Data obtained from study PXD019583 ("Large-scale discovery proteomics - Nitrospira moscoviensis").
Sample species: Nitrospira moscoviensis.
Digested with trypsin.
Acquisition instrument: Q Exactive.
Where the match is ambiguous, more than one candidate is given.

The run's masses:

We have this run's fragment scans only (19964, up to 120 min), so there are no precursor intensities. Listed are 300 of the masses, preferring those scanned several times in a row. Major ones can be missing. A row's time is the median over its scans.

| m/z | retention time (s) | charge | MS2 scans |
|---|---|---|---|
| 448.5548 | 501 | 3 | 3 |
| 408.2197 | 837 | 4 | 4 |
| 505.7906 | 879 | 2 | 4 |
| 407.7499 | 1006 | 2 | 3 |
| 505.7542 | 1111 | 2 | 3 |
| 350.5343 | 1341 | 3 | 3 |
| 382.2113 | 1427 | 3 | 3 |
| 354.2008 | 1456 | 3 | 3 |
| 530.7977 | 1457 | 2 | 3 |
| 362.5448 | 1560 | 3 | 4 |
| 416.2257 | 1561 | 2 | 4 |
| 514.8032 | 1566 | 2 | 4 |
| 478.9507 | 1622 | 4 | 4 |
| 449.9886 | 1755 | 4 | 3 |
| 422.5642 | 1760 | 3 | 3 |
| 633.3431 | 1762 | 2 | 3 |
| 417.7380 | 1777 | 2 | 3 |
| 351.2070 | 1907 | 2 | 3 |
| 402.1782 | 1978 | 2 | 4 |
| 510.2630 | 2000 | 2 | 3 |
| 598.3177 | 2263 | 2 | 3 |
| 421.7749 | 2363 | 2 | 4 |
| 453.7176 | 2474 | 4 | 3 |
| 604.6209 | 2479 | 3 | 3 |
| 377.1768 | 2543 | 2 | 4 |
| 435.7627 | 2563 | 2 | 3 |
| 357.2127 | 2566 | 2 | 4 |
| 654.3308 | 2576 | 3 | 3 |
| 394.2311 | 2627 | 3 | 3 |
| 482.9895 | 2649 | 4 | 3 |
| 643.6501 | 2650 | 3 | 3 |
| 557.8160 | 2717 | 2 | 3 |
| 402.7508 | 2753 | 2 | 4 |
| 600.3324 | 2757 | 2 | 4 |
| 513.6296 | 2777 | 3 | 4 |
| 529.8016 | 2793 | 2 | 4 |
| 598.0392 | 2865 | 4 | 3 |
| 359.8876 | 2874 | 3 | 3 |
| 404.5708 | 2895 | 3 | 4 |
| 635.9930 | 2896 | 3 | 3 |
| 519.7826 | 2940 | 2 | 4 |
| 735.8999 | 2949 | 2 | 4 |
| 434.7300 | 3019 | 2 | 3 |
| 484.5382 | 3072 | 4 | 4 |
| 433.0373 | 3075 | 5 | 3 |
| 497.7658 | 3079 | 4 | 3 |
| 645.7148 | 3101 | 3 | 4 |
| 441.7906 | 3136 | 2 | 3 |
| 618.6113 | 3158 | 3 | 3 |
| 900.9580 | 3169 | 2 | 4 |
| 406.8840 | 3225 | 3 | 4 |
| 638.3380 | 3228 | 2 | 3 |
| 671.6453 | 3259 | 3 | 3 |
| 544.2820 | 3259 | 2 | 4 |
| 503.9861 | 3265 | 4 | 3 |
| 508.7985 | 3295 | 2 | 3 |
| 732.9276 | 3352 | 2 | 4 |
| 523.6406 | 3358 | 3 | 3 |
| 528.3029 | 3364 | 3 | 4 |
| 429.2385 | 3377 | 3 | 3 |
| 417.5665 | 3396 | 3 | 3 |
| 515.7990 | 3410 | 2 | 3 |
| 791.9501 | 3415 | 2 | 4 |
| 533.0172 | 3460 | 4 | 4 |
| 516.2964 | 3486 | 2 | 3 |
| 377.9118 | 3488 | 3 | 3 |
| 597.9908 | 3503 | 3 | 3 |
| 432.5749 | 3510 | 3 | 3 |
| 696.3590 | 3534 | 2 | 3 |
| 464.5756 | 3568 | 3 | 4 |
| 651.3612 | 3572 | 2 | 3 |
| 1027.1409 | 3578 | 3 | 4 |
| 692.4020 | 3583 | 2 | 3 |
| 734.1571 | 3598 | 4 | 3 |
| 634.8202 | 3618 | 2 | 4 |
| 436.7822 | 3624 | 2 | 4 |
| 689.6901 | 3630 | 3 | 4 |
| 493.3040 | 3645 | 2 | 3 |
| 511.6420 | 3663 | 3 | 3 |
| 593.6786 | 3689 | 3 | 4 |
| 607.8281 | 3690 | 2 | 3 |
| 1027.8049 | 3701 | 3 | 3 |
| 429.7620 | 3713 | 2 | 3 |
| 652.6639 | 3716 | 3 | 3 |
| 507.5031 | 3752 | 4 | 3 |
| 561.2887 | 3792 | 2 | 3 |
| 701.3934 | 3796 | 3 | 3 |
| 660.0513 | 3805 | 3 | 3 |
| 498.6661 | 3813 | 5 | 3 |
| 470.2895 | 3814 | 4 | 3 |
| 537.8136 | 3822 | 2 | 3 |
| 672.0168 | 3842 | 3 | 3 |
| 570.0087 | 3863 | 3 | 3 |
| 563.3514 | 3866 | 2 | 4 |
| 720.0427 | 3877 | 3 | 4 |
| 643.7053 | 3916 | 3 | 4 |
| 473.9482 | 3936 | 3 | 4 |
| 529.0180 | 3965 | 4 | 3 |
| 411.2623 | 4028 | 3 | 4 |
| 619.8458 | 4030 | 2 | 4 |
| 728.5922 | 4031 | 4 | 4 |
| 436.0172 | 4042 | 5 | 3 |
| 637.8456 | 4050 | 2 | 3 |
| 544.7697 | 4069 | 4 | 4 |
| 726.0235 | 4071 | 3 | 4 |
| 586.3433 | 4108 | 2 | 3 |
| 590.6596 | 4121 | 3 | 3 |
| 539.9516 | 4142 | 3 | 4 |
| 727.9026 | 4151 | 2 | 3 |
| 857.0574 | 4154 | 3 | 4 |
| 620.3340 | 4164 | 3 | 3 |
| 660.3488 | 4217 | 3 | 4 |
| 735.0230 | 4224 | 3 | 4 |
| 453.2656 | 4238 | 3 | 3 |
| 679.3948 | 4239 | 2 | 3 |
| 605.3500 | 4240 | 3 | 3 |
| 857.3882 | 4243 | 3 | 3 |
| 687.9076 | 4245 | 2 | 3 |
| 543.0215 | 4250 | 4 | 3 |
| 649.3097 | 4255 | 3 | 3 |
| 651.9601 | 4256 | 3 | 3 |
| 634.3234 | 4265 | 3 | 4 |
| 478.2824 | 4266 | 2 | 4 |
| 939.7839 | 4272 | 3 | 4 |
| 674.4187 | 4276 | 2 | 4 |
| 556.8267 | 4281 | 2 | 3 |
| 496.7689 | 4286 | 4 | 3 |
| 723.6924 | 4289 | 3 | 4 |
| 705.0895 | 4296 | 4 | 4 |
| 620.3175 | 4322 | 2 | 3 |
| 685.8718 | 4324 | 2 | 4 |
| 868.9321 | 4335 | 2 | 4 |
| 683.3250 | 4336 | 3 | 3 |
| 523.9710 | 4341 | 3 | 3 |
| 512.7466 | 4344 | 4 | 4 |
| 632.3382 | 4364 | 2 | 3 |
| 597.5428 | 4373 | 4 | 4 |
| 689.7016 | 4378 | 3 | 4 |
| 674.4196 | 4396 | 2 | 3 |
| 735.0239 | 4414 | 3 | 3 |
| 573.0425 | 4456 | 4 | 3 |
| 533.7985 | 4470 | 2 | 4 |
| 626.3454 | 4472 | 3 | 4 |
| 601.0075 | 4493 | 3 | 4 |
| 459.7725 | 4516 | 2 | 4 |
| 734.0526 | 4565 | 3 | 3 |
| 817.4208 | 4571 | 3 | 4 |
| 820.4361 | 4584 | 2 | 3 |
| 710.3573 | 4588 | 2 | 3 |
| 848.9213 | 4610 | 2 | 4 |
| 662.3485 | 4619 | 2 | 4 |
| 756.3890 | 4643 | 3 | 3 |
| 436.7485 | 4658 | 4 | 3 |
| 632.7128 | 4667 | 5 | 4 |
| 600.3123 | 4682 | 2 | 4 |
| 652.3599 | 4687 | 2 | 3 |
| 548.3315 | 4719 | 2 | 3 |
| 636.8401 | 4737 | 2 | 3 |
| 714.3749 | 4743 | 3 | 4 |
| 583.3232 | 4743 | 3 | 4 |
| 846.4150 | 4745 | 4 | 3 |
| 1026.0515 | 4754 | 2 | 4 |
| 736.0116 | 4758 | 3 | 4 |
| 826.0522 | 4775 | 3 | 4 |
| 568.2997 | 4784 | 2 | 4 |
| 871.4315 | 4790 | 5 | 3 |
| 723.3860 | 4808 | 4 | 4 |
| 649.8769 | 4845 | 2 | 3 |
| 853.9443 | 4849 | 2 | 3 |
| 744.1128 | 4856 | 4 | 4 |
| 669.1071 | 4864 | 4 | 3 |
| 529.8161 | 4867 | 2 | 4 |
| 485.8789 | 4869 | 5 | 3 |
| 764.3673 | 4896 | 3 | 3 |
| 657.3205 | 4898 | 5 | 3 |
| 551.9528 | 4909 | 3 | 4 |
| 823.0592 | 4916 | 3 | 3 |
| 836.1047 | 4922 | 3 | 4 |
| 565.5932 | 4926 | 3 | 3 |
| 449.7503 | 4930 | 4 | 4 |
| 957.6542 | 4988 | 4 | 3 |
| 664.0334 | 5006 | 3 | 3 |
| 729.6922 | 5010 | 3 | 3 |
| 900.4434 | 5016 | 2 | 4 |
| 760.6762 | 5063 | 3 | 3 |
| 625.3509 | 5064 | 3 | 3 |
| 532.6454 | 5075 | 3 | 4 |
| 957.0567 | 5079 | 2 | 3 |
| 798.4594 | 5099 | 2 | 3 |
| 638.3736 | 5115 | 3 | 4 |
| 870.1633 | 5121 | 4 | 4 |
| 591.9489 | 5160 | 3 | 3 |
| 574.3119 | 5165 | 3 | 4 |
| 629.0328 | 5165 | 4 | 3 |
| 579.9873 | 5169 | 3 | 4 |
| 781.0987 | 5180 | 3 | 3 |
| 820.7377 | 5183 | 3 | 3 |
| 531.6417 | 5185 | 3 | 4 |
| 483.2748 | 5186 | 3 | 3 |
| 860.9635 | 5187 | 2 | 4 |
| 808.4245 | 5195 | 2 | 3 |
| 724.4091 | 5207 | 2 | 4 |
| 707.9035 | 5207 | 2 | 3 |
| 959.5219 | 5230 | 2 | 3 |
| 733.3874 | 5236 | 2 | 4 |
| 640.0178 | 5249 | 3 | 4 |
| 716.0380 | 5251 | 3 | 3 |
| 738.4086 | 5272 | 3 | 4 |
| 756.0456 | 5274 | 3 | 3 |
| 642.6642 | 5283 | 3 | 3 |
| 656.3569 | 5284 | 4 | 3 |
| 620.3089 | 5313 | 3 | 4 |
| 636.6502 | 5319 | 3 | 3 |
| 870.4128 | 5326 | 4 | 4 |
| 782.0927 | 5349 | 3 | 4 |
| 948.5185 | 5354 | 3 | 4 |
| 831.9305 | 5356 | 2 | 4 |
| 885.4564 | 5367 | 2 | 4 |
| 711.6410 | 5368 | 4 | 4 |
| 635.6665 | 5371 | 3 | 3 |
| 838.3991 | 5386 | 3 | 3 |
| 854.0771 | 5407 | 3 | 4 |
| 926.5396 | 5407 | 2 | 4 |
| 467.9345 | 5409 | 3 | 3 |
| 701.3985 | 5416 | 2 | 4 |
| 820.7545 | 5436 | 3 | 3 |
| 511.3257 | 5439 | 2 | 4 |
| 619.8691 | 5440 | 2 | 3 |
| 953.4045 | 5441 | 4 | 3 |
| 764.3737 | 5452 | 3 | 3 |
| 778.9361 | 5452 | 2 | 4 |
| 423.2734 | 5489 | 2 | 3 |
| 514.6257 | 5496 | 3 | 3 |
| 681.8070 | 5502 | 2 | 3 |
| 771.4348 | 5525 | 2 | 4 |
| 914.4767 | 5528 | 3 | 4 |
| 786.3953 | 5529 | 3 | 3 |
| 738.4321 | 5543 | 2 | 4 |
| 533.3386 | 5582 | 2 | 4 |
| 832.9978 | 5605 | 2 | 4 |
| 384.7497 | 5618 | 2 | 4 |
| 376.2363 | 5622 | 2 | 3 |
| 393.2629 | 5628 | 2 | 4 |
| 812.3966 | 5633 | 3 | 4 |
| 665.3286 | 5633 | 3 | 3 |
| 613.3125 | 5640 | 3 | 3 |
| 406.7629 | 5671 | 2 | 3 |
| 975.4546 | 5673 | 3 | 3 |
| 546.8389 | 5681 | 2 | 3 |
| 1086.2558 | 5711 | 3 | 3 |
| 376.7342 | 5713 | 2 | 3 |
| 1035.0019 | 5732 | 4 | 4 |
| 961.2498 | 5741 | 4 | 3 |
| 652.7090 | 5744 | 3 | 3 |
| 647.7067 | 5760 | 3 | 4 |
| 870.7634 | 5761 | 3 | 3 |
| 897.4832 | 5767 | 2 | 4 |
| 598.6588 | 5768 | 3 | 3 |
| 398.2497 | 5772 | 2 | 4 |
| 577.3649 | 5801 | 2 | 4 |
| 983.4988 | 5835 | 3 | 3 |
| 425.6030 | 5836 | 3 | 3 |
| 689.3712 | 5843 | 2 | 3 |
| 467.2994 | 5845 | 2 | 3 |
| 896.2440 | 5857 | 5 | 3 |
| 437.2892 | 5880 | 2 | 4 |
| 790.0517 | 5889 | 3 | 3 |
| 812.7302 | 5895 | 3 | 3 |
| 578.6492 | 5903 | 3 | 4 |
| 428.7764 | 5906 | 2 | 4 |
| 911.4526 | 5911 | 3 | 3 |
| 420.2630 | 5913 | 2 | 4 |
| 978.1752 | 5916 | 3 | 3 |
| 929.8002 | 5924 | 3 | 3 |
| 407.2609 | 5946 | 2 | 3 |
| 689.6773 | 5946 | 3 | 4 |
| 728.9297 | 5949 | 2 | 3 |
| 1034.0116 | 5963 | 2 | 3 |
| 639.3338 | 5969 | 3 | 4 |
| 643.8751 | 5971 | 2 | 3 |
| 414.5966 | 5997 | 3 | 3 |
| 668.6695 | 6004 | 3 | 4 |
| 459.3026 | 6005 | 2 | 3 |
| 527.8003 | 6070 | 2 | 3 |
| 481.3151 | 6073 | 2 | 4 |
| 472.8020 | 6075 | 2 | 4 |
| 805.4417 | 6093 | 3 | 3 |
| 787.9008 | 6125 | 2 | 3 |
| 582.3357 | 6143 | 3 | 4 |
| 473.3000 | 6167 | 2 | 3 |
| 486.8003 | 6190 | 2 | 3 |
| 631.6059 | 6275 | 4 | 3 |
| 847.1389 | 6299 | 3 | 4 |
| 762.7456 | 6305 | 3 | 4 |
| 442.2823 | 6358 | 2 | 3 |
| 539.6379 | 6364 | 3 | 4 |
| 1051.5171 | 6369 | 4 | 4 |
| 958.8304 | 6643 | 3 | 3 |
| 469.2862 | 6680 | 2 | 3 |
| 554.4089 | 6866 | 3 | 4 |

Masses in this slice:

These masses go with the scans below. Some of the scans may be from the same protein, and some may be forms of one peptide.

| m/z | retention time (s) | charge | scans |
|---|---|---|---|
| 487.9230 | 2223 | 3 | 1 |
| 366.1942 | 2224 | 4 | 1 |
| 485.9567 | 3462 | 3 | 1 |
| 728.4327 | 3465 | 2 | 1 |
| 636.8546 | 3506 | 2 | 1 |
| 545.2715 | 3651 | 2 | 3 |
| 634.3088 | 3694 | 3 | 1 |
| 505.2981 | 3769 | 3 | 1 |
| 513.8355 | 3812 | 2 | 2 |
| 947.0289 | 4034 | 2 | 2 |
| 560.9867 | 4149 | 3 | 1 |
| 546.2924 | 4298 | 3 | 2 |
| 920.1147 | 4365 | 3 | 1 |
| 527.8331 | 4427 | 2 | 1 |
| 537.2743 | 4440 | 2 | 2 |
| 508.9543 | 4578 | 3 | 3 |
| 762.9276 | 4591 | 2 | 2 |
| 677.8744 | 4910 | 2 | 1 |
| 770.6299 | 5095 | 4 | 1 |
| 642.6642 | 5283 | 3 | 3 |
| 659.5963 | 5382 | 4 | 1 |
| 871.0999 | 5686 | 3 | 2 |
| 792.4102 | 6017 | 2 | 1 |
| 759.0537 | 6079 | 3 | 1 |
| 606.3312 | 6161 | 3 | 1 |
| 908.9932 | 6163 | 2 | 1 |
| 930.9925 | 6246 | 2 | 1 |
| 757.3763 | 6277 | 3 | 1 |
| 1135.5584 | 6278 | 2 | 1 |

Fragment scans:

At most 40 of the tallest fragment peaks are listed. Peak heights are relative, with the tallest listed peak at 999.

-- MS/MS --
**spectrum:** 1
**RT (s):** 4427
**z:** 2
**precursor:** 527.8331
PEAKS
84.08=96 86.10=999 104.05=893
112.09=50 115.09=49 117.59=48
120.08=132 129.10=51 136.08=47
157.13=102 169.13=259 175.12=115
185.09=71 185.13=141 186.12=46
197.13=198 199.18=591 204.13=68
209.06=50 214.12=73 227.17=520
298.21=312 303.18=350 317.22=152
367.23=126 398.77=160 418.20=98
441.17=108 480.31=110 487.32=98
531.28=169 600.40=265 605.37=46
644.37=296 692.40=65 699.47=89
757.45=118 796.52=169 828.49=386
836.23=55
Leading candidate: LLAILLDAGR (0.99)
From: Tll0287-like domain-containing protein (NITMOv2_1386, A0A0K2GA34)
Annotated peaks: 175.12 -> y1, 303.18 -> y3, 418.20 -> y4, 531.28 -> y5, 644.37 -> y6, 757.45 -> y7, 828.49 -> y8, 227.17 -> b2, 298.21 -> b3, 199.18 -> a2, 157.13 -> internal-LA-CO, 185.13 -> internal-LA, 86.10 -> immonium L/I, 112.09 -> immonium R-NH3
Likely interfering peptide: AGMPVLGILGK, charge 2, m/z 528.32; its peaks: 204.13 -> y2, 317.22 -> y3, 487.32 -> y5, 600.40 -> y6, 796.52 -> y8

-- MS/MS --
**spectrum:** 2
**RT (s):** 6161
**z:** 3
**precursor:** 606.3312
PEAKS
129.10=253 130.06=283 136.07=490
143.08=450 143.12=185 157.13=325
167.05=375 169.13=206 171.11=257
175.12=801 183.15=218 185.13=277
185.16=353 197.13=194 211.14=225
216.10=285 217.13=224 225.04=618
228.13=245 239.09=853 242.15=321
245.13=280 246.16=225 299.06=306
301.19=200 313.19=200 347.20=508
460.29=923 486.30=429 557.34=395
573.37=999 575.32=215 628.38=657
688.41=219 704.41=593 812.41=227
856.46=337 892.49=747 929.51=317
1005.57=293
Leading candidate: AAVGLADDVLSTMLLTAR (0.99)
From: Coenzyme A biosynthesis bifunctional protein CoaBC (coaBC, A0A0K2GCB7)
Annotated peaks: 175.12 -> y1, 246.16 -> y2, 347.20 -> y3, 460.29 -> y4, 573.37 -> y5, 704.41 -> y6, 892.49 -> y8, 1005.57 -> y9, 143.08 -> b2, 242.15 -> b3, 812.41 -> b9, 228.13 -> internal-AVG

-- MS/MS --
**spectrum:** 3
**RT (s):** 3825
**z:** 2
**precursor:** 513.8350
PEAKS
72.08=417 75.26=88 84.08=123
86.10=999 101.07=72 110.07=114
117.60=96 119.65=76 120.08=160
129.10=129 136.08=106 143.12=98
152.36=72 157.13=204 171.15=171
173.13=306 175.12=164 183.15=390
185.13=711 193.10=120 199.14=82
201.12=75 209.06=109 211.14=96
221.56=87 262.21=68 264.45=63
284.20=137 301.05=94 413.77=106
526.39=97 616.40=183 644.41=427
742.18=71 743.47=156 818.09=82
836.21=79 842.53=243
Leading candidate: IAVVATLLAR (0.90)
From: Phosphoheptose isomerase (gmhA, A0A0K2GJ66)
Annotated peaks: 175.12 -> y1, 644.41 -> y6, 743.47 -> y7, 842.53 -> y8, 185.13 -> b2, 284.20 -> b3, 157.13 -> a2, 171.15 -> internal-VV-CO, 199.14 -> internal-VV, 72.08 -> immonium V, 86.10 -> immonium L/I

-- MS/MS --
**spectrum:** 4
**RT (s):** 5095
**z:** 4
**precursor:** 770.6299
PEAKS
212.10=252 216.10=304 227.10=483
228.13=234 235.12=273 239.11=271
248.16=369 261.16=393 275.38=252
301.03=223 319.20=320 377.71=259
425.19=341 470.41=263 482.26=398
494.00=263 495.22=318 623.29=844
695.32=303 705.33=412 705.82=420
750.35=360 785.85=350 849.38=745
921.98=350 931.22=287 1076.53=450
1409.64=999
Leading candidate: AASHQQPEIATLFIAASEHDSN[Deamidated]LYYATK at M+2 (0.60); AASHQQPEIATLFIAASEHDSNLYYATK at M+3 (0.30)
From: Xaa-Pro aminopeptidase (pepP, A0A0K2GFL6)
Annotated peaks (first sequence): 248.16 -> y2, 319.20 -> y3, 482.26 -> y4, 750.35 -> y13++, 785.85 -> y14++, 495.22 -> b5, 623.29 -> b6, 849.38 -> b8, 425.19 -> b8++, 705.82 -> y12-H2O++, 212.10 -> b3-H2O, 239.11 -> b5-H2O++, 227.10 -> internal-PE, 261.16 -> internal-LF

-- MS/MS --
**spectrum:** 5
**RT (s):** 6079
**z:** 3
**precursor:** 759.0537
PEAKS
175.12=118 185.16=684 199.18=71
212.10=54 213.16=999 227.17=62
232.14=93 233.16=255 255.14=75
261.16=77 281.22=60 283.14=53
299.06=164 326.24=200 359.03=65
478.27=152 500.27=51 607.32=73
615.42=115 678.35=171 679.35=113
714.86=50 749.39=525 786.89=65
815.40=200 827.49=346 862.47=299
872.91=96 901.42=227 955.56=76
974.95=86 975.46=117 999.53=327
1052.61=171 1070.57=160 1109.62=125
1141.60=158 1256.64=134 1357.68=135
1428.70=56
Leading candidate: VLLFGN[Deamidated]GGSATDAAHIAAEFVGR at M+1 (0.90)
From: Phosphoheptose isomerase (gmhA, A0A0K2GJ66)
Annotated peaks: 175.12 -> y1, 232.14 -> y2, 478.27 -> y4, 607.32 -> y5, 678.35 -> y6, 749.39 -> y7, 862.47 -> y8, 999.53 -> y9, 500.27 -> y9++, 1070.57 -> y10, 1141.60 -> y11, 1256.64 -> y12, 1357.68 -> y13, 679.35 -> y13++, 1428.70 -> y14, 714.86 -> y14++, 786.89 -> y16++, 815.40 -> y17++, 872.91 -> y18++, 901.42 -> y19++, 974.95 -> y20++, 213.16 -> b2, 326.24 -> b3, 185.16 -> a2, 199.18 -> internal-LL-CO, 227.17 -> internal-LL, 233.16 -> internal-LF-CO, 261.16 -> internal-LF

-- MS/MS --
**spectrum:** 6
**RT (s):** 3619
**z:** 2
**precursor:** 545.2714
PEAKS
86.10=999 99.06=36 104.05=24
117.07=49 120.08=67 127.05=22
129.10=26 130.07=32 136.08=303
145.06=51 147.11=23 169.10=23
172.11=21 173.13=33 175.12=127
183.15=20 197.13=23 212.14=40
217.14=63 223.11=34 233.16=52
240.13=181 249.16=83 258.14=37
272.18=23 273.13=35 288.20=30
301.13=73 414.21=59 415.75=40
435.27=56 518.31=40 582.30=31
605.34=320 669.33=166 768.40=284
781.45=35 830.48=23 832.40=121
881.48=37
Leading candidate: GSLYSM[Oxidation]FIR (0.99)
From: Uncharacterized protein (NITMOv2_4613, A0A0K2GJ68)
Annotated peaks: 175.12 -> y1, 288.20 -> y2, 435.27 -> y3, 582.30 -> y4, 669.33 -> y5, 832.40 -> y6, 145.06 -> b2, 258.14 -> b3, 518.31 -> y4-CH4SO, 605.34 -> y5-CH4SO, 768.40 -> y6-CH4SO, 127.05 -> b2-H2O, 240.13 -> b3-H2O, 117.07 -> a2, 86.10 -> immonium L/I, 104.05 -> immonium M, 120.08 -> immonium F, 136.08 -> immonium Y

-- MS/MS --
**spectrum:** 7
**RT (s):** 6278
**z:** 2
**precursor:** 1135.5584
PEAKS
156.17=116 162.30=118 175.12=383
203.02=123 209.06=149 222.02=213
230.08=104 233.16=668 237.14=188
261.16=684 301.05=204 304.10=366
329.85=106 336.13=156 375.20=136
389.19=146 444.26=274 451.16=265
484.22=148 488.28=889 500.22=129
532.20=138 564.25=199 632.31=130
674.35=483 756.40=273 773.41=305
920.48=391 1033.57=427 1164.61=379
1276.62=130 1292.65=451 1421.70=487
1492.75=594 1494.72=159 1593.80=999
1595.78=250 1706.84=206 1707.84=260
Leading candidate: LFMGDITAEQMLFVADLAER (0.99)
From: Putative Sulfite reductase, contains SirA-like domain (NITMOv2_0334, A0A0K2G838)
Annotated peaks: 175.12 -> y1, 375.20 -> y3, 488.28 -> y4, 674.35 -> y6, 773.41 -> y7, 920.48 -> y8, 1033.57 -> y9, 1164.61 -> y10, 1292.65 -> y11, 1421.70 -> y12, 1492.75 -> y13, 1593.80 -> y14, 261.16 -> b2, 564.25 -> b5, 233.16 -> a2, 304.10 -> internal-MGD, 336.13 -> internal-FMG, 451.16 -> internal-FMGD

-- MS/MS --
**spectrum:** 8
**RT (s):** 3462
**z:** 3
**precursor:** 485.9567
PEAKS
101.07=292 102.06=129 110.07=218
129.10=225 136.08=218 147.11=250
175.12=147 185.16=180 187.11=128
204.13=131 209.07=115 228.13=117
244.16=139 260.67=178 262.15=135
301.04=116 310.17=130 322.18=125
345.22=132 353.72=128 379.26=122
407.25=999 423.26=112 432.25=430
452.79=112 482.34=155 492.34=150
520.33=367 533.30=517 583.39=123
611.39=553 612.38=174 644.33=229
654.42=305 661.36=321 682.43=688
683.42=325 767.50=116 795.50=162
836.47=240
Leading candidate: RLVIEALQTGLSR (0.99)
From: Ribosomal-protein-alanine N-acetyltransferase (rimI, A0A0K2GAC1)
Annotated peaks: 175.12 -> y1, 262.15 -> y2, 432.25 -> y4, 533.30 -> y5, 661.36 -> y6, 482.34 -> b4, 611.39 -> b5, 682.43 -> b6, 795.50 -> b7, 644.33 -> y6-NH3, 322.18 -> y6-H2O++, 583.39 -> a5, 101.07 -> immonium Q, 102.06 -> immonium E

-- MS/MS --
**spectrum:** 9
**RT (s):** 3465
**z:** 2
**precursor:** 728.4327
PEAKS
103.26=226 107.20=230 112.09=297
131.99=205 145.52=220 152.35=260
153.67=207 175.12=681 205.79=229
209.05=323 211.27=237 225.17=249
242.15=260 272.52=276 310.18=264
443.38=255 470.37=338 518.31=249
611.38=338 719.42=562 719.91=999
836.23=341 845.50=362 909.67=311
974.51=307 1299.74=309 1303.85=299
Leading candidate: RLVIEALQTGLSR (0.90)
From: Ribosomal-protein-alanine N-acetyltransferase (rimI, A0A0K2GAC1)
Annotated peaks: 175.12 -> y1, 845.50 -> y8, 974.51 -> y9, 1299.74 -> y12, 611.38 -> b5, 719.42 -> prec-H2O++, 719.91 -> prec-NH3++, 242.15 -> internal-LQ, 112.09 -> immonium R-NH3

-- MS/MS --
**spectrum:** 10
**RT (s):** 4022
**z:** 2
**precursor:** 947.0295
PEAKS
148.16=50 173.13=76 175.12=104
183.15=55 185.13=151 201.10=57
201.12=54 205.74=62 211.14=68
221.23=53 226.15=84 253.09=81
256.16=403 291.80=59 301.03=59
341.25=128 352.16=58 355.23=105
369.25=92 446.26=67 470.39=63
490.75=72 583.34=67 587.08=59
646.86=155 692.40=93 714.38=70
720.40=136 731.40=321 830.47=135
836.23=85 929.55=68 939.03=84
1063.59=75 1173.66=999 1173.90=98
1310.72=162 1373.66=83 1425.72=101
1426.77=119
Leading candidate: LAALVDHPFVVPSTVTAR (0.99)
From: Phosphoheptose isomerase (gmhA, A0A0K2GJ66)
Annotated peaks: 175.12 -> y1, 731.40 -> y7, 830.47 -> y8, 929.55 -> y9, 1173.66 -> y11, 1310.72 -> y12, 1425.72 -> y13, 185.13 -> b2, 256.16 -> b3, 369.25 -> b4, 583.34 -> b6, 720.40 -> b7, 1063.59 -> b10, 714.38 -> y7-NH3, 646.86 -> y12-H2O++, 341.25 -> a4, 692.40 -> a7, 173.13 -> internal-TV-CO, 201.12 -> internal-TV, 253.09 -> internal-DH, 352.16 -> internal-VDH, 355.23 -> internal-AALV

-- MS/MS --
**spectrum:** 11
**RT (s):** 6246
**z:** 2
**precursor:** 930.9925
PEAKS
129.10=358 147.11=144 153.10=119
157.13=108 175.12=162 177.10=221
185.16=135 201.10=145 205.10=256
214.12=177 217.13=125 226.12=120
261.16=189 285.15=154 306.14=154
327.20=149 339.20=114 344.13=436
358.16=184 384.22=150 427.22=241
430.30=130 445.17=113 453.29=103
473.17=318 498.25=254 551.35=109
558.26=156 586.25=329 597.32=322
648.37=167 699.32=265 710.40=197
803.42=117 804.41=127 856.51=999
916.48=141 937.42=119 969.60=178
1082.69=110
Leading candidate: GFTPMDELIPSIEAVIK at M+1 (0.90)
From: Putative Sulfite reductase, contains SirA-like domain (NITMOv2_0334, A0A0K2G838)
Annotated peaks: 147.11 -> y1, 430.30 -> y4, 856.51 -> y8, 969.60 -> y9, 1082.69 -> y10, 205.10 -> b2, 306.14 -> b3, 129.10 -> y1-H2O, 177.10 -> a2, 344.13 -> internal-PMD, 358.16 -> internal-DEL, 427.22 -> internal-PSIE, 445.17 -> internal-TPMD, 473.17 -> internal-PMDE, 498.25 -> internal-PSIEA, 586.25 -> internal-PMDEL, 597.32 -> internal-PSIEAV

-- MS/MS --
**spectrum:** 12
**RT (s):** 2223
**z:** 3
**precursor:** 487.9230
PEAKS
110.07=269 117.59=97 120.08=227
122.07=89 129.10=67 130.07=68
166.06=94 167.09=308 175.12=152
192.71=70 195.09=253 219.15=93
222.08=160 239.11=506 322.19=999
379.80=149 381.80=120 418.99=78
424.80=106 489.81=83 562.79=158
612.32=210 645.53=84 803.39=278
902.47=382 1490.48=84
Leading candidate: THVFSTVRPDFR (0.90)
From: UDP-2,3-diacylglucosamine pyrophosphatase (NITMOv2_3535, A0A0K2GH48)
Annotated peaks: 175.12 -> y1, 322.19 -> y2, 562.79 -> y9++, 612.32 -> y10++, 239.11 -> b2, 110.07 -> immonium H, 120.08 -> immonium F

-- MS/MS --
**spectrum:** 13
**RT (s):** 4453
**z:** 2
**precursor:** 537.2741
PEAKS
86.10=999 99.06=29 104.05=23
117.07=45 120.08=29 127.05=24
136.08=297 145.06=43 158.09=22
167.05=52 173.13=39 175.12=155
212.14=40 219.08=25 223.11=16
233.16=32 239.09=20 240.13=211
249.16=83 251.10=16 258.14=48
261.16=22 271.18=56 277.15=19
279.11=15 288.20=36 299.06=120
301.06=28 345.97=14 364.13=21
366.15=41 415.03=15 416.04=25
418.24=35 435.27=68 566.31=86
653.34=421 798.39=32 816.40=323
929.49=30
Compared with scan 6, this peptide measures about 15.99 Da lighter. Shared peaks include scan 6's b2, b3, y1, y2 and y3. Moved by the same mass: that scan's y4 to 566.31, y5 to 653.34, y6 to 816.40.
Leading candidate: GSLYSMFIR (0.99)
From: Uncharacterized protein (NITMOv2_4613, A0A0K2GJ68)
Annotated peaks: 175.12 -> y1, 288.20 -> y2, 435.27 -> y3, 566.31 -> y4, 653.34 -> y5, 816.40 -> y6, 929.49 -> y7, 145.06 -> b2, 258.14 -> b3, 158.09 -> y1-NH3, 271.18 -> y2-NH3, 418.24 -> y3-NH3, 798.39 -> y6-H2O, 127.05 -> b2-H2O, 240.13 -> b3-H2O, 117.07 -> a2, 219.08 -> internal-SM, 223.11 -> internal-YS-CO, 233.16 -> internal-FI-CO, 249.16 -> internal-LY-CO, 251.10 -> internal-YS, 261.16 -> internal-FI, 277.15 -> internal-LY, 279.11 -> internal-MF, 366.15 -> internal-SMF, 86.10 -> immonium L/I, 104.05 -> immonium M, 120.08 -> immonium F, 136.08 -> immonium Y

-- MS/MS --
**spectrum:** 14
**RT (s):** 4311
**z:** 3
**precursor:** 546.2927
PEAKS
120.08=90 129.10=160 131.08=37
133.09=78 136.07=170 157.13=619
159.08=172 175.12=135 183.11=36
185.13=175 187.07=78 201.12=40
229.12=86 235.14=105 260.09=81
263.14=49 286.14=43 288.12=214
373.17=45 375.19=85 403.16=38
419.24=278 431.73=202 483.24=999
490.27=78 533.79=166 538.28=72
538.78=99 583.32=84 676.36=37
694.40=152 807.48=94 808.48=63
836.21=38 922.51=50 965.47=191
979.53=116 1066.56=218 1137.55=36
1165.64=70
Leading candidate: ALTGEVSGDLFKPFR (0.99)
From: Putative Sulfite reductase, contains SirA-like domain (NITMOv2_0334, A0A0K2G838)
Annotated peaks: 175.12 -> y1, 419.24 -> y3, 694.40 -> y5, 807.48 -> y6, 922.51 -> y7, 979.53 -> y8, 490.27 -> y8++, 1066.56 -> y9, 533.79 -> y9++, 1165.64 -> y10, 583.32 -> y10++, 676.36 -> y12++, 185.13 -> b2, 157.13 -> a2, 131.08 -> internal-TG-CO, 159.08 -> internal-TG, 187.07 -> internal-GE, 201.12 -> internal-EV-CO, 229.12 -> internal-EV, 260.09 -> internal-SGD, 286.14 -> internal-GEV, 288.12 -> internal-TGE, 373.17 -> internal-GEVS, 120.08 -> immonium F

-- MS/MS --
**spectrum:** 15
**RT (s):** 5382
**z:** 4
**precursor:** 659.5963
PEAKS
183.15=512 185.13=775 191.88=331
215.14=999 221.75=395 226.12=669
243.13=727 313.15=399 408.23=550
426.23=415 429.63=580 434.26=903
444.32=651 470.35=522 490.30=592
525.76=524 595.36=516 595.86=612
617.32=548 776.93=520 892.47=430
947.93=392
Leading candidate: IAFSGC[Carbamidomethyl]LHDC[Carbamidomethyl]ALTPIHDIGLLALK (0.60)
From: Putative Sulfite reductase, contains SirA-like domain (NITMOv2_0334, A0A0K2G838), if the peptide is right
Annotated peaks: 444.32 -> y4, 490.30 -> y9++, 595.36 -> y11++, 185.13 -> b2, 595.86 -> y11++ 13C

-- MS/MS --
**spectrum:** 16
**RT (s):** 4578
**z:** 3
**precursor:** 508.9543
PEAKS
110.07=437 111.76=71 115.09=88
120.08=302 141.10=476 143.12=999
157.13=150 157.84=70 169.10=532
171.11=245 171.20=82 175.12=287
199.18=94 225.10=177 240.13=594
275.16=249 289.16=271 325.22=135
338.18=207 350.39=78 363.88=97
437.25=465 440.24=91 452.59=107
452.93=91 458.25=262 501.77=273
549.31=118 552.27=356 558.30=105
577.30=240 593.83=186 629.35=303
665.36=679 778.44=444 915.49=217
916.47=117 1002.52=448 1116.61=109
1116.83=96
Leading candidate: AVPAAISHLIDVYR (0.99)
From: Putative Sulfite reductase, contains SirA-like domain (NITMOv2_0334, A0A0K2G838)
Annotated peaks: 175.12 -> y1, 338.18 -> y2, 437.25 -> y3, 552.27 -> y4, 665.36 -> y5, 778.44 -> y6, 915.49 -> y7, 458.25 -> y7++, 1002.52 -> y8, 501.77 -> y8++, 558.30 -> y9++, 593.83 -> y10++, 629.35 -> y11++, 171.11 -> b2, 549.31 -> y9-H2O++, 143.12 -> a2, 141.10 -> internal-PA-CO, 169.10 -> internal-PA, 225.10 -> internal-SH, 240.13 -> internal-PAA, 577.30 -> internal-PAAISH, 110.07 -> immonium H

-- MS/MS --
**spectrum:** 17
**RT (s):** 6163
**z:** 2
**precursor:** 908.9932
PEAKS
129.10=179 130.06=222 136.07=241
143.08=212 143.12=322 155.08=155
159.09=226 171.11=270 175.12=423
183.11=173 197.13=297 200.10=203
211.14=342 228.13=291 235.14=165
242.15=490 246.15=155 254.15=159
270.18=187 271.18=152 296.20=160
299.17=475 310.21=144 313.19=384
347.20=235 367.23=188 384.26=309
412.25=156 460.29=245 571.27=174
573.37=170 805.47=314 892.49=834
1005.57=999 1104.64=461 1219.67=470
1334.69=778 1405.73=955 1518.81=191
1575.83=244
The same neutral mass as scan 2, at another charge and at about the same time. Recurring here: that scan's b3, y1, y2, y3, y4, y5, y8 and y9.
Leading candidate: AAVGLADDVLSTMLLTAR (0.99)
From: Coenzyme A biosynthesis bifunctional protein CoaBC (coaBC, A0A0K2GCB7)
Annotated peaks: 175.12 -> y1, 246.15 -> y2, 347.20 -> y3, 460.29 -> y4, 573.37 -> y5, 805.47 -> y7, 892.49 -> y8, 1005.57 -> y9, 1104.64 -> y10, 1219.67 -> y11, 1334.69 -> y12, 1405.73 -> y13, 1518.81 -> y14, 1575.83 -> y15, 143.08 -> b2, 242.15 -> b3, 299.17 -> b4, 412.25 -> b5, 271.18 -> a4, 384.26 -> a5, 143.12 -> internal-AV-CO, 171.11 -> internal-AV, 228.13 -> internal-AVG, 270.18 -> internal-VGL

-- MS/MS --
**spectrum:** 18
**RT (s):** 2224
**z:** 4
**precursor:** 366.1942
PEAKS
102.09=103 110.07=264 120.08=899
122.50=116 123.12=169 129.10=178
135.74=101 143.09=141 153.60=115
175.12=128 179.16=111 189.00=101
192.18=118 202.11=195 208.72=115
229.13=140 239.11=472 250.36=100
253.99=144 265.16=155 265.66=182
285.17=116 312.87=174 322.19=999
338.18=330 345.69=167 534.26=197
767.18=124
Same neutral mass as scan 12, in a different charge state and at about the same time. Shared peaks include that scan's b2, y1 and y2.
Leading candidate: THVFSTVRPDFR (0.99)
From: UDP-2,3-diacylglucosamine pyrophosphatase (NITMOv2_3535, A0A0K2GH48)
Annotated peaks: 175.12 -> y1, 322.19 -> y2, 534.26 -> y4, 345.69 -> y5++, 239.11 -> b2, 338.18 -> b3, 110.07 -> immonium H, 120.08 -> immonium F

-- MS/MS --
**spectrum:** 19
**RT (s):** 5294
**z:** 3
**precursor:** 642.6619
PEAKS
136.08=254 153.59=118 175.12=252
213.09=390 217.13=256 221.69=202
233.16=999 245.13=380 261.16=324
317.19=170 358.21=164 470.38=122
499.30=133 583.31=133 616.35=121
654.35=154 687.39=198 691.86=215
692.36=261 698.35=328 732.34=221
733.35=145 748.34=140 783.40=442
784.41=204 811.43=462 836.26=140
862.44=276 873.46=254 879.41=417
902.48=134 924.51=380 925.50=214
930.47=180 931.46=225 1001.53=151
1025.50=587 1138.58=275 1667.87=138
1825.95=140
Leading candidate: FIAPDPFIYMEIKGER (0.90)
From: Xaa-Pro aminopeptidase (pepP, A0A0K2GFL6)
Annotated peaks: 175.12 -> y1, 862.44 -> y7, 1025.50 -> y8, 1138.58 -> y9, 691.86 -> y11++, 261.16 -> b2, 783.40 -> b13++, 233.16 -> a2, 358.21 -> internal-PFI, 733.35 -> internal-PDPFIY, 136.08 -> immonium Y, 692.36 -> y11++ 13C

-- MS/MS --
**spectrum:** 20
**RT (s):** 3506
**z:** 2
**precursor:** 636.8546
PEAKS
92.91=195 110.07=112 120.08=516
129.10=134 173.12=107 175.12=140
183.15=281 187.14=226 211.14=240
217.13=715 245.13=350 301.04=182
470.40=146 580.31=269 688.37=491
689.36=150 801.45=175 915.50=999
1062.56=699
Leading candidate: IPFGGISANQLR (0.99)
From: Putative Sulfite reductase, contains SirA-like domain (NITMOv2_0334, A0A0K2G838)
Annotated peaks: 175.12 -> y1, 688.37 -> y6, 801.45 -> y7, 915.50 -> y9, 1062.56 -> y10, 580.31 -> y11++, 211.14 -> b2, 183.15 -> a2, 217.13 -> internal-PF-CO, 245.13 -> internal-PF, 120.08 -> immonium F

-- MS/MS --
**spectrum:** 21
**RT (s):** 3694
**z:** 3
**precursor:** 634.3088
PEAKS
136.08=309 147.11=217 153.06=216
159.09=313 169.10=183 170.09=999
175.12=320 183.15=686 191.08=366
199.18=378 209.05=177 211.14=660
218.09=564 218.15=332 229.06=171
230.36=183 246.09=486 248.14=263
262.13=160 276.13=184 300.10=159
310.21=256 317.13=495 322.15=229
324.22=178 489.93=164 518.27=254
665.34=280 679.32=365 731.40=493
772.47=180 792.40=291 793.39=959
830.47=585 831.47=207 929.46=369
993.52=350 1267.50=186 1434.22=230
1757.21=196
Leading candidate: NMAANGGGSIVHIGSMWAK (0.90)
From: Putative 3-oxoacyl-(Acyl-carrier-protein) reductase (NITMOv2_4239, A0A0K2GI21)
Annotated peaks: 147.11 -> y1, 218.15 -> y2, 679.32 -> y6, 792.40 -> y7, 929.46 -> y8, 246.09 -> b2, 317.13 -> b3, 229.06 -> b2-NH3, 300.10 -> b3-NH3, 218.09 -> a2, 159.09 -> immonium W

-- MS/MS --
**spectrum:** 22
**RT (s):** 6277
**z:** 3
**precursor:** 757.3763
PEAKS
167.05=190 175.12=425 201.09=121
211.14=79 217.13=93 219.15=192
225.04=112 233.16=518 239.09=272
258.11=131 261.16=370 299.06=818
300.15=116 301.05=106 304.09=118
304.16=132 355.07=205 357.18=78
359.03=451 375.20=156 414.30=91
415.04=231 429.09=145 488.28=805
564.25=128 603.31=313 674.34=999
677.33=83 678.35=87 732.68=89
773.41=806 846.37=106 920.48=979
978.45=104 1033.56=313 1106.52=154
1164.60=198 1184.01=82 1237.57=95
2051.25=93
The same neutral mass as scan 7, at another charge and at about the same time. Shared peaks include that scan's y1, y3, y4, y6, y7, y8, y9 and y10.
Leading candidate: LFMGDITAEQMLFVADLAER (0.99)
From: Putative Sulfite reductase, contains SirA-like domain (NITMOv2_0334, A0A0K2G838)
Annotated peaks: 175.12 -> y1, 304.16 -> y2, 375.20 -> y3, 488.28 -> y4, 603.31 -> y5, 674.34 -> y6, 773.41 -> y7, 920.48 -> y8, 1033.56 -> y9, 1164.60 -> y10, 261.16 -> b2, 564.25 -> b5, 677.33 -> b6, 978.45 -> b9, 1106.52 -> b10, 1237.57 -> b11, 233.16 -> a2, 201.09 -> internal-AE, 258.11 -> internal-EQ, 300.15 -> internal-ADL, 304.09 -> internal-MGD

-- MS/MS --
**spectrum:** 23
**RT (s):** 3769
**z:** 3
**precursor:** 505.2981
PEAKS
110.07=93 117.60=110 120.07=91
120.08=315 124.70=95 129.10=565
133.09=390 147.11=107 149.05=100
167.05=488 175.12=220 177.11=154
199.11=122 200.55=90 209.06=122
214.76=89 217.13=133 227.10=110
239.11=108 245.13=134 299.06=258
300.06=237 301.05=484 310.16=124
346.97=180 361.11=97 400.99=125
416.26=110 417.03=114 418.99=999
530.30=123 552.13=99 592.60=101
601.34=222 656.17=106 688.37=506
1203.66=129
Leading candidate: IKIPFGGISANQLR (0.90)
From: Putative Sulfite reductase, contains SirA-like domain (NITMOv2_0334, A0A0K2G838)
Annotated peaks: 175.12 -> y1, 416.26 -> y3, 530.30 -> y4, 601.34 -> y5, 688.37 -> y6, 120.08 -> immonium F

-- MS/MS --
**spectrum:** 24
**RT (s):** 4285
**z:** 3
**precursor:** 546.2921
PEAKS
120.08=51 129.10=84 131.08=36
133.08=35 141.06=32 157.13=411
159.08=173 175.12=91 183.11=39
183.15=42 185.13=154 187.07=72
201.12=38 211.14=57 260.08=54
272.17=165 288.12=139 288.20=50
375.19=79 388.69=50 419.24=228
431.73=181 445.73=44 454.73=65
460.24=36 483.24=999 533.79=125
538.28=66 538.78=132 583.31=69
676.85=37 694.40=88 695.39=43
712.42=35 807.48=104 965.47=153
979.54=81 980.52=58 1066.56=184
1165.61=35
The same precursor as scan 14 and at about the same time. The peaks in common include that scan's y1, y3, y5, y6, y8, y9, y9++ and y10++.
Leading candidate: ALTGEVSGDLFKPFR (0.99)
From: Putative Sulfite reductase, contains SirA-like domain (NITMOv2_0334, A0A0K2G838)
Annotated peaks: 175.12 -> y1, 419.24 -> y3, 694.40 -> y5, 807.48 -> y6, 979.54 -> y8, 1066.56 -> y9, 533.79 -> y9++, 583.31 -> y10++, 185.13 -> b2, 157.13 -> a2, 260.08 -> internal-SGD, 288.12 -> internal-TGE, 120.08 -> immonium F

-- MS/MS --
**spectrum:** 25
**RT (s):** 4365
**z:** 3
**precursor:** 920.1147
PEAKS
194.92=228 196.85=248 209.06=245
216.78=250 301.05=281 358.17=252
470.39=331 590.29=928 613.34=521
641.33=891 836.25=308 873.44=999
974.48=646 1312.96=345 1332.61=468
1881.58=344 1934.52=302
Leading candidate: RQEQVPQSTWALGWDTPSVPSSSGR at M+2 (0.60)
From: Putative Esterase, beta-lactamase family (NITMOv2_0634, A0A0K2G814), if the peptide is right
Annotated peaks: 590.29 -> y6, 873.44 -> y9, 974.48 -> y10, 1332.61 -> y13, 641.33 -> b5, 613.34 -> a5

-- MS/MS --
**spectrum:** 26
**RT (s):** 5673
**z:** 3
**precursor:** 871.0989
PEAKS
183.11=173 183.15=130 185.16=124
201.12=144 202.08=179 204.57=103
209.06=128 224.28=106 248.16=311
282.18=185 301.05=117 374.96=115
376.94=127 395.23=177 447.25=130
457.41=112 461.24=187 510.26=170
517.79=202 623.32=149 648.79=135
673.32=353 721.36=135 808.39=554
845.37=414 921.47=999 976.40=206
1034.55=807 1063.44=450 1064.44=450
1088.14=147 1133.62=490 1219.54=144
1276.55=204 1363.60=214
Leading candidate: no confident match

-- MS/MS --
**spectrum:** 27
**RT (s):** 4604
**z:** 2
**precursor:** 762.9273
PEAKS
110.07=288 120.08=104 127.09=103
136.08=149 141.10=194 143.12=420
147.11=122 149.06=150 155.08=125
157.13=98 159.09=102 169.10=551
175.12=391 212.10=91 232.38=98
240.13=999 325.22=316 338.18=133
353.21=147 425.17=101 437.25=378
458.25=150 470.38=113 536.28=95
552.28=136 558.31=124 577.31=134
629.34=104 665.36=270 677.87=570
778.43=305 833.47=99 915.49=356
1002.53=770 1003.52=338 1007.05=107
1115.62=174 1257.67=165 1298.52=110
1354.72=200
The same neutral mass as scan 16, in a different charge state and at about the same time. The peaks in common include scan 16's y4, y5, y6, y7, y7++, y8, y9++ and y11++.
Leading candidate: AVPAAISHLIDVYR (0.99)
From: Putative Sulfite reductase, contains SirA-like domain (NITMOv2_0334, A0A0K2G838)
Annotated peaks: 175.12 -> y1, 338.18 -> y2, 437.25 -> y3, 552.28 -> y4, 665.36 -> y5, 778.43 -> y6, 915.49 -> y7, 458.25 -> y7++, 1002.53 -> y8, 1115.62 -> y9, 558.31 -> y9++, 1257.67 -> y11, 629.34 -> y11++, 1354.72 -> y12, 677.87 -> y12++, 143.12 -> a2, 141.10 -> internal-PA-CO, 169.10 -> internal-PA, 240.13 -> internal-PAA, 353.21 -> internal-PAAI, 577.31 -> internal-PAAISH, 110.07 -> immonium H, 136.08 -> immonium Y

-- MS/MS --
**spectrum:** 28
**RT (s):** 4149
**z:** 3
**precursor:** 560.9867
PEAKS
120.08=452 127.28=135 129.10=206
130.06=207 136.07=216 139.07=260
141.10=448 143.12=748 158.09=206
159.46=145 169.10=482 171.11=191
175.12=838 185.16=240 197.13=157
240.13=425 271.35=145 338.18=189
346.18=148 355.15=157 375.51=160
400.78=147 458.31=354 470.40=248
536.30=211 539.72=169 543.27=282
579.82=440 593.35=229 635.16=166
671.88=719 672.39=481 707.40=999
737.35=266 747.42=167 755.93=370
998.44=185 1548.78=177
Relative to scan 16, this peptide measures about 156.10 Da heavier. Recurring here: that scan's b2 and y1. Shifted by that mass, divided by the ion's charge: that scan's y3 to 593.35 (y4 here), y7++ to 536.30 (y8++ here), y8++ to 579.82 (y9++ here), y10++ to 671.88 (y11++ here), y11++ to 707.40 (y12++ here).
Leading candidate: AVPAAISHLIDVYRR (0.99)
From: Putative Sulfite reductase, contains SirA-like domain (NITMOv2_0334, A0A0K2G838)
Annotated peaks: 175.12 -> y1, 593.35 -> y4, 536.30 -> y8++, 579.82 -> y9++, 671.88 -> y11++, 707.40 -> y12++, 755.93 -> y13++, 171.11 -> b2, 158.09 -> y1-NH3, 143.12 -> a2, 141.10 -> internal-PA-CO, 169.10 -> internal-PA, 197.13 -> internal-VP, 240.13 -> internal-PAA, 338.18 -> internal-ISH, 136.07 -> immonium Y

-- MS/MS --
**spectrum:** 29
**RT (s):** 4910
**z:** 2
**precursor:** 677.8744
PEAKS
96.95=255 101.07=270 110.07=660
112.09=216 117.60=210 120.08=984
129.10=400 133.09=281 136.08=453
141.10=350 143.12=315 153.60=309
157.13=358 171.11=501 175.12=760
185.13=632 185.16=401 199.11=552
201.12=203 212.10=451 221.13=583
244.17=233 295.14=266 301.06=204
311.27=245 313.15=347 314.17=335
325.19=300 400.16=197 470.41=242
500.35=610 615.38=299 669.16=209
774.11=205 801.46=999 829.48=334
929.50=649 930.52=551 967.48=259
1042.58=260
Leading candidate: TPNLQWDLVLR (0.99)
From: Uncharacterized protein (NITMOv2_2998, A0A0K2GEN2)
Annotated peaks: 175.12 -> y1, 500.35 -> y4, 615.38 -> y5, 801.46 -> y6, 929.50 -> y7, 199.11 -> b2, 313.15 -> b3, 295.14 -> b3-H2O, 171.11 -> a2, 325.19 -> internal-PNL, 101.07 -> immonium Q, 112.09 -> immonium R-NH3

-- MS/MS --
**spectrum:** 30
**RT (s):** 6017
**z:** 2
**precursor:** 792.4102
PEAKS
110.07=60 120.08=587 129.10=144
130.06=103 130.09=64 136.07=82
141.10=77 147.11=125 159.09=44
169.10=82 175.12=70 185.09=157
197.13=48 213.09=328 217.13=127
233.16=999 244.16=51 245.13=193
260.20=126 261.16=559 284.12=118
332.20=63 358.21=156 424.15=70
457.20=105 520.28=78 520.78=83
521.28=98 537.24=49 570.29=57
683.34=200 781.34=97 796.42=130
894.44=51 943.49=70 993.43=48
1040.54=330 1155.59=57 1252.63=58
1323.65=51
Relative to scan 19, the neutral mass is about 342.16 Da lighter. The peaks in common include scan 19's b2. Shifted by that mass, divided by the ion's charge: scan 19's y7 to 520.28 (y4 here), y8 to 683.34 (y5 here), y9 to 796.42 (y6 here), y11++ to 520.78 (y8++ here).
Leading candidate: FIAPDPFIYMEIK (0.99)
From: Xaa-Pro aminopeptidase (pepP, A0A0K2GFL6)
Annotated peaks: 147.11 -> y1, 260.20 -> y2, 520.28 -> y4, 683.34 -> y5, 796.42 -> y6, 943.49 -> y7, 1040.54 -> y8, 520.78 -> y8++, 1252.63 -> y10, 1323.65 -> y11, 261.16 -> b2, 332.20 -> b3, 129.10 -> y1-H2O, 130.09 -> y1-NH3, 233.16 -> a2, 141.10 -> internal-AP-CO, 169.10 -> internal-AP, 185.09 -> internal-PD-CO, 213.09 -> internal-PD, 217.13 -> internal-PF-CO, 245.13 -> internal-PF, 284.12 -> internal-APD, 358.21 -> internal-PFI, 424.15 -> internal-YME, 457.20 -> internal-PDPF, 537.24 -> internal-IYME, 570.29 -> internal-PDPFI, 120.08 -> immonium F, 136.07 -> immonium Y, 521.28 -> y8++ 13C

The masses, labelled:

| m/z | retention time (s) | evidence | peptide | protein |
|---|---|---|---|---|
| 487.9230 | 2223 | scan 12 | THVFSTVRPDFR | UDP-2,3-diacylglucosamine pyrophosphatase (A0A0K2GH48) |
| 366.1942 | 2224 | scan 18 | THVFSTVRPDFR | UDP-2,3-diacylglucosamine pyrophosphatase (A0A0K2GH48) |
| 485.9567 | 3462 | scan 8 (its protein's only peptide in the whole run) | RLVIEALQTGLSR | rimI (rests on one peptide) |
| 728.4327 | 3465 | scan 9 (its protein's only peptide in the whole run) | RLVIEALQTGLSR | rimI (rests on one peptide) |
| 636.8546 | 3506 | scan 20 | IPFGGISANQLR | Putative Sulfite reductase, contains SirA-like domain (A0A0K2G838) |
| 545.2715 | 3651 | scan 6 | GSLYSM[Oxidation]FIR | Uncharacterized protein (A0A0K2GJ68) |
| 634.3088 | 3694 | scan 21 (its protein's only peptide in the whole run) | NMAANGGGSIVHIGSMWAK | Putative 3-oxoacyl-(Acyl-carrier-protein) reductase (A0A0K2GI21) (rests on one peptide) |
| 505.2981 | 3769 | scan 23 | IKIPFGGISANQLR | Putative Sulfite reductase, contains SirA-like domain (A0A0K2G838) |
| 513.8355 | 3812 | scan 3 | IAVVATLLAR | gmhA |
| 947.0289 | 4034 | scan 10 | LAALVDHPFVVPSTVTAR | gmhA |
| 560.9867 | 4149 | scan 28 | AVPAAISHLIDVYRR | Putative Sulfite reductase, contains SirA-like domain (A0A0K2G838) |
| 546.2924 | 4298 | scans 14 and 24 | ALTGEVSGDLFKPFR | Putative Sulfite reductase, contains SirA-like domain (A0A0K2G838) |
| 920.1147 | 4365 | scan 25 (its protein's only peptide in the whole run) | RQEQVPQSTWALGWDTPSVPSSSGR at M+2 (uncertain) | Putative Esterase, beta-lactamase family (A0A0K2G814), if the peptide is right (rests on one peptide) |
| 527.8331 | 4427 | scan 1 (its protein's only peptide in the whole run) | LLAILLDAGR | Tll0287-like domain-containing protein (A0A0K2GA34) (rests on one peptide) |
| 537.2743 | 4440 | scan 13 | GSLYSMFIR | Uncharacterized protein (A0A0K2GJ68) |
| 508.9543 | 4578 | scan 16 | AVPAAISHLIDVYR | Putative Sulfite reductase, contains SirA-like domain (A0A0K2G838) |
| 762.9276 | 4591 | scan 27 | AVPAAISHLIDVYR | Putative Sulfite reductase, contains SirA-like domain (A0A0K2G838) |
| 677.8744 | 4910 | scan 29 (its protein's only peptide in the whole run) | TPNLQWDLVLR | Uncharacterized protein (A0A0K2GEN2) (rests on one peptide) |
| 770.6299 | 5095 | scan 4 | AASHQQPEIATLFIAASEHDSN[Deamidated]LYYATK at M+2 (uncertain) | pepP |
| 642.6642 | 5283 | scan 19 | FIAPDPFIYMEIKGER | pepP |
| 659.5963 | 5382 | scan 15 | IAFSGC[Carbamidomethyl]LHDC[Carbamidomethyl]ALTPIHDIGLLALK (uncertain) | Putative Sulfite reductase, contains SirA-like domain (A0A0K2G838), if the peptide is right |
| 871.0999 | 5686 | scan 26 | unknown | - |
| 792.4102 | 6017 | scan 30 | FIAPDPFIYMEIK | pepP |
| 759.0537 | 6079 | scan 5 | VLLFGN[Deamidated]GGSATDAAHIAAEFVGR at M+1 | gmhA |
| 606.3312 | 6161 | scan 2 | AAVGLADDVLSTMLLTAR | coaBC |
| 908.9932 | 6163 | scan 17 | AAVGLADDVLSTMLLTAR | coaBC |
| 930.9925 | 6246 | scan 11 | GFTPMDELIPSIEAVIK at M+1 | Putative Sulfite reductase, contains SirA-like domain (A0A0K2G838) |
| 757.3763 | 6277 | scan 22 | LFMGDITAEQMLFVADLAER | Putative Sulfite reductase, contains SirA-like domain (A0A0K2G838) |
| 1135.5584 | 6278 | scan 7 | LFMGDITAEQMLFVADLAER | Putative Sulfite reductase, contains SirA-like domain (A0A0K2G838) |

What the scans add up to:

- Scans 3, 5 and 10: 3 peptides of Phosphoheptose isomerase (gmhA, A0A0K2GJ66). These scans cover residues 27-36, 44-66 and 150-167 of its 192 residues.
- Scans 4, 19 and 30: 3 peptides of Xaa-Pro aminopeptidase (pepP, A0A0K2GFL6). These scans cover residues 4-47 of its 383 residues.
- Scans 7, 11, 14, 16, 20, 22, 23, 24, 27 and 28: 7 peptides of Putative Sulfite reductase, contains SirA-like domain (NITMOv2_0334, A0A0K2G838). These scans cover residues 35-49, 67-80, 230-246, 357-376 and 523-537 of its 832 residues. Scan 15 may belong here too.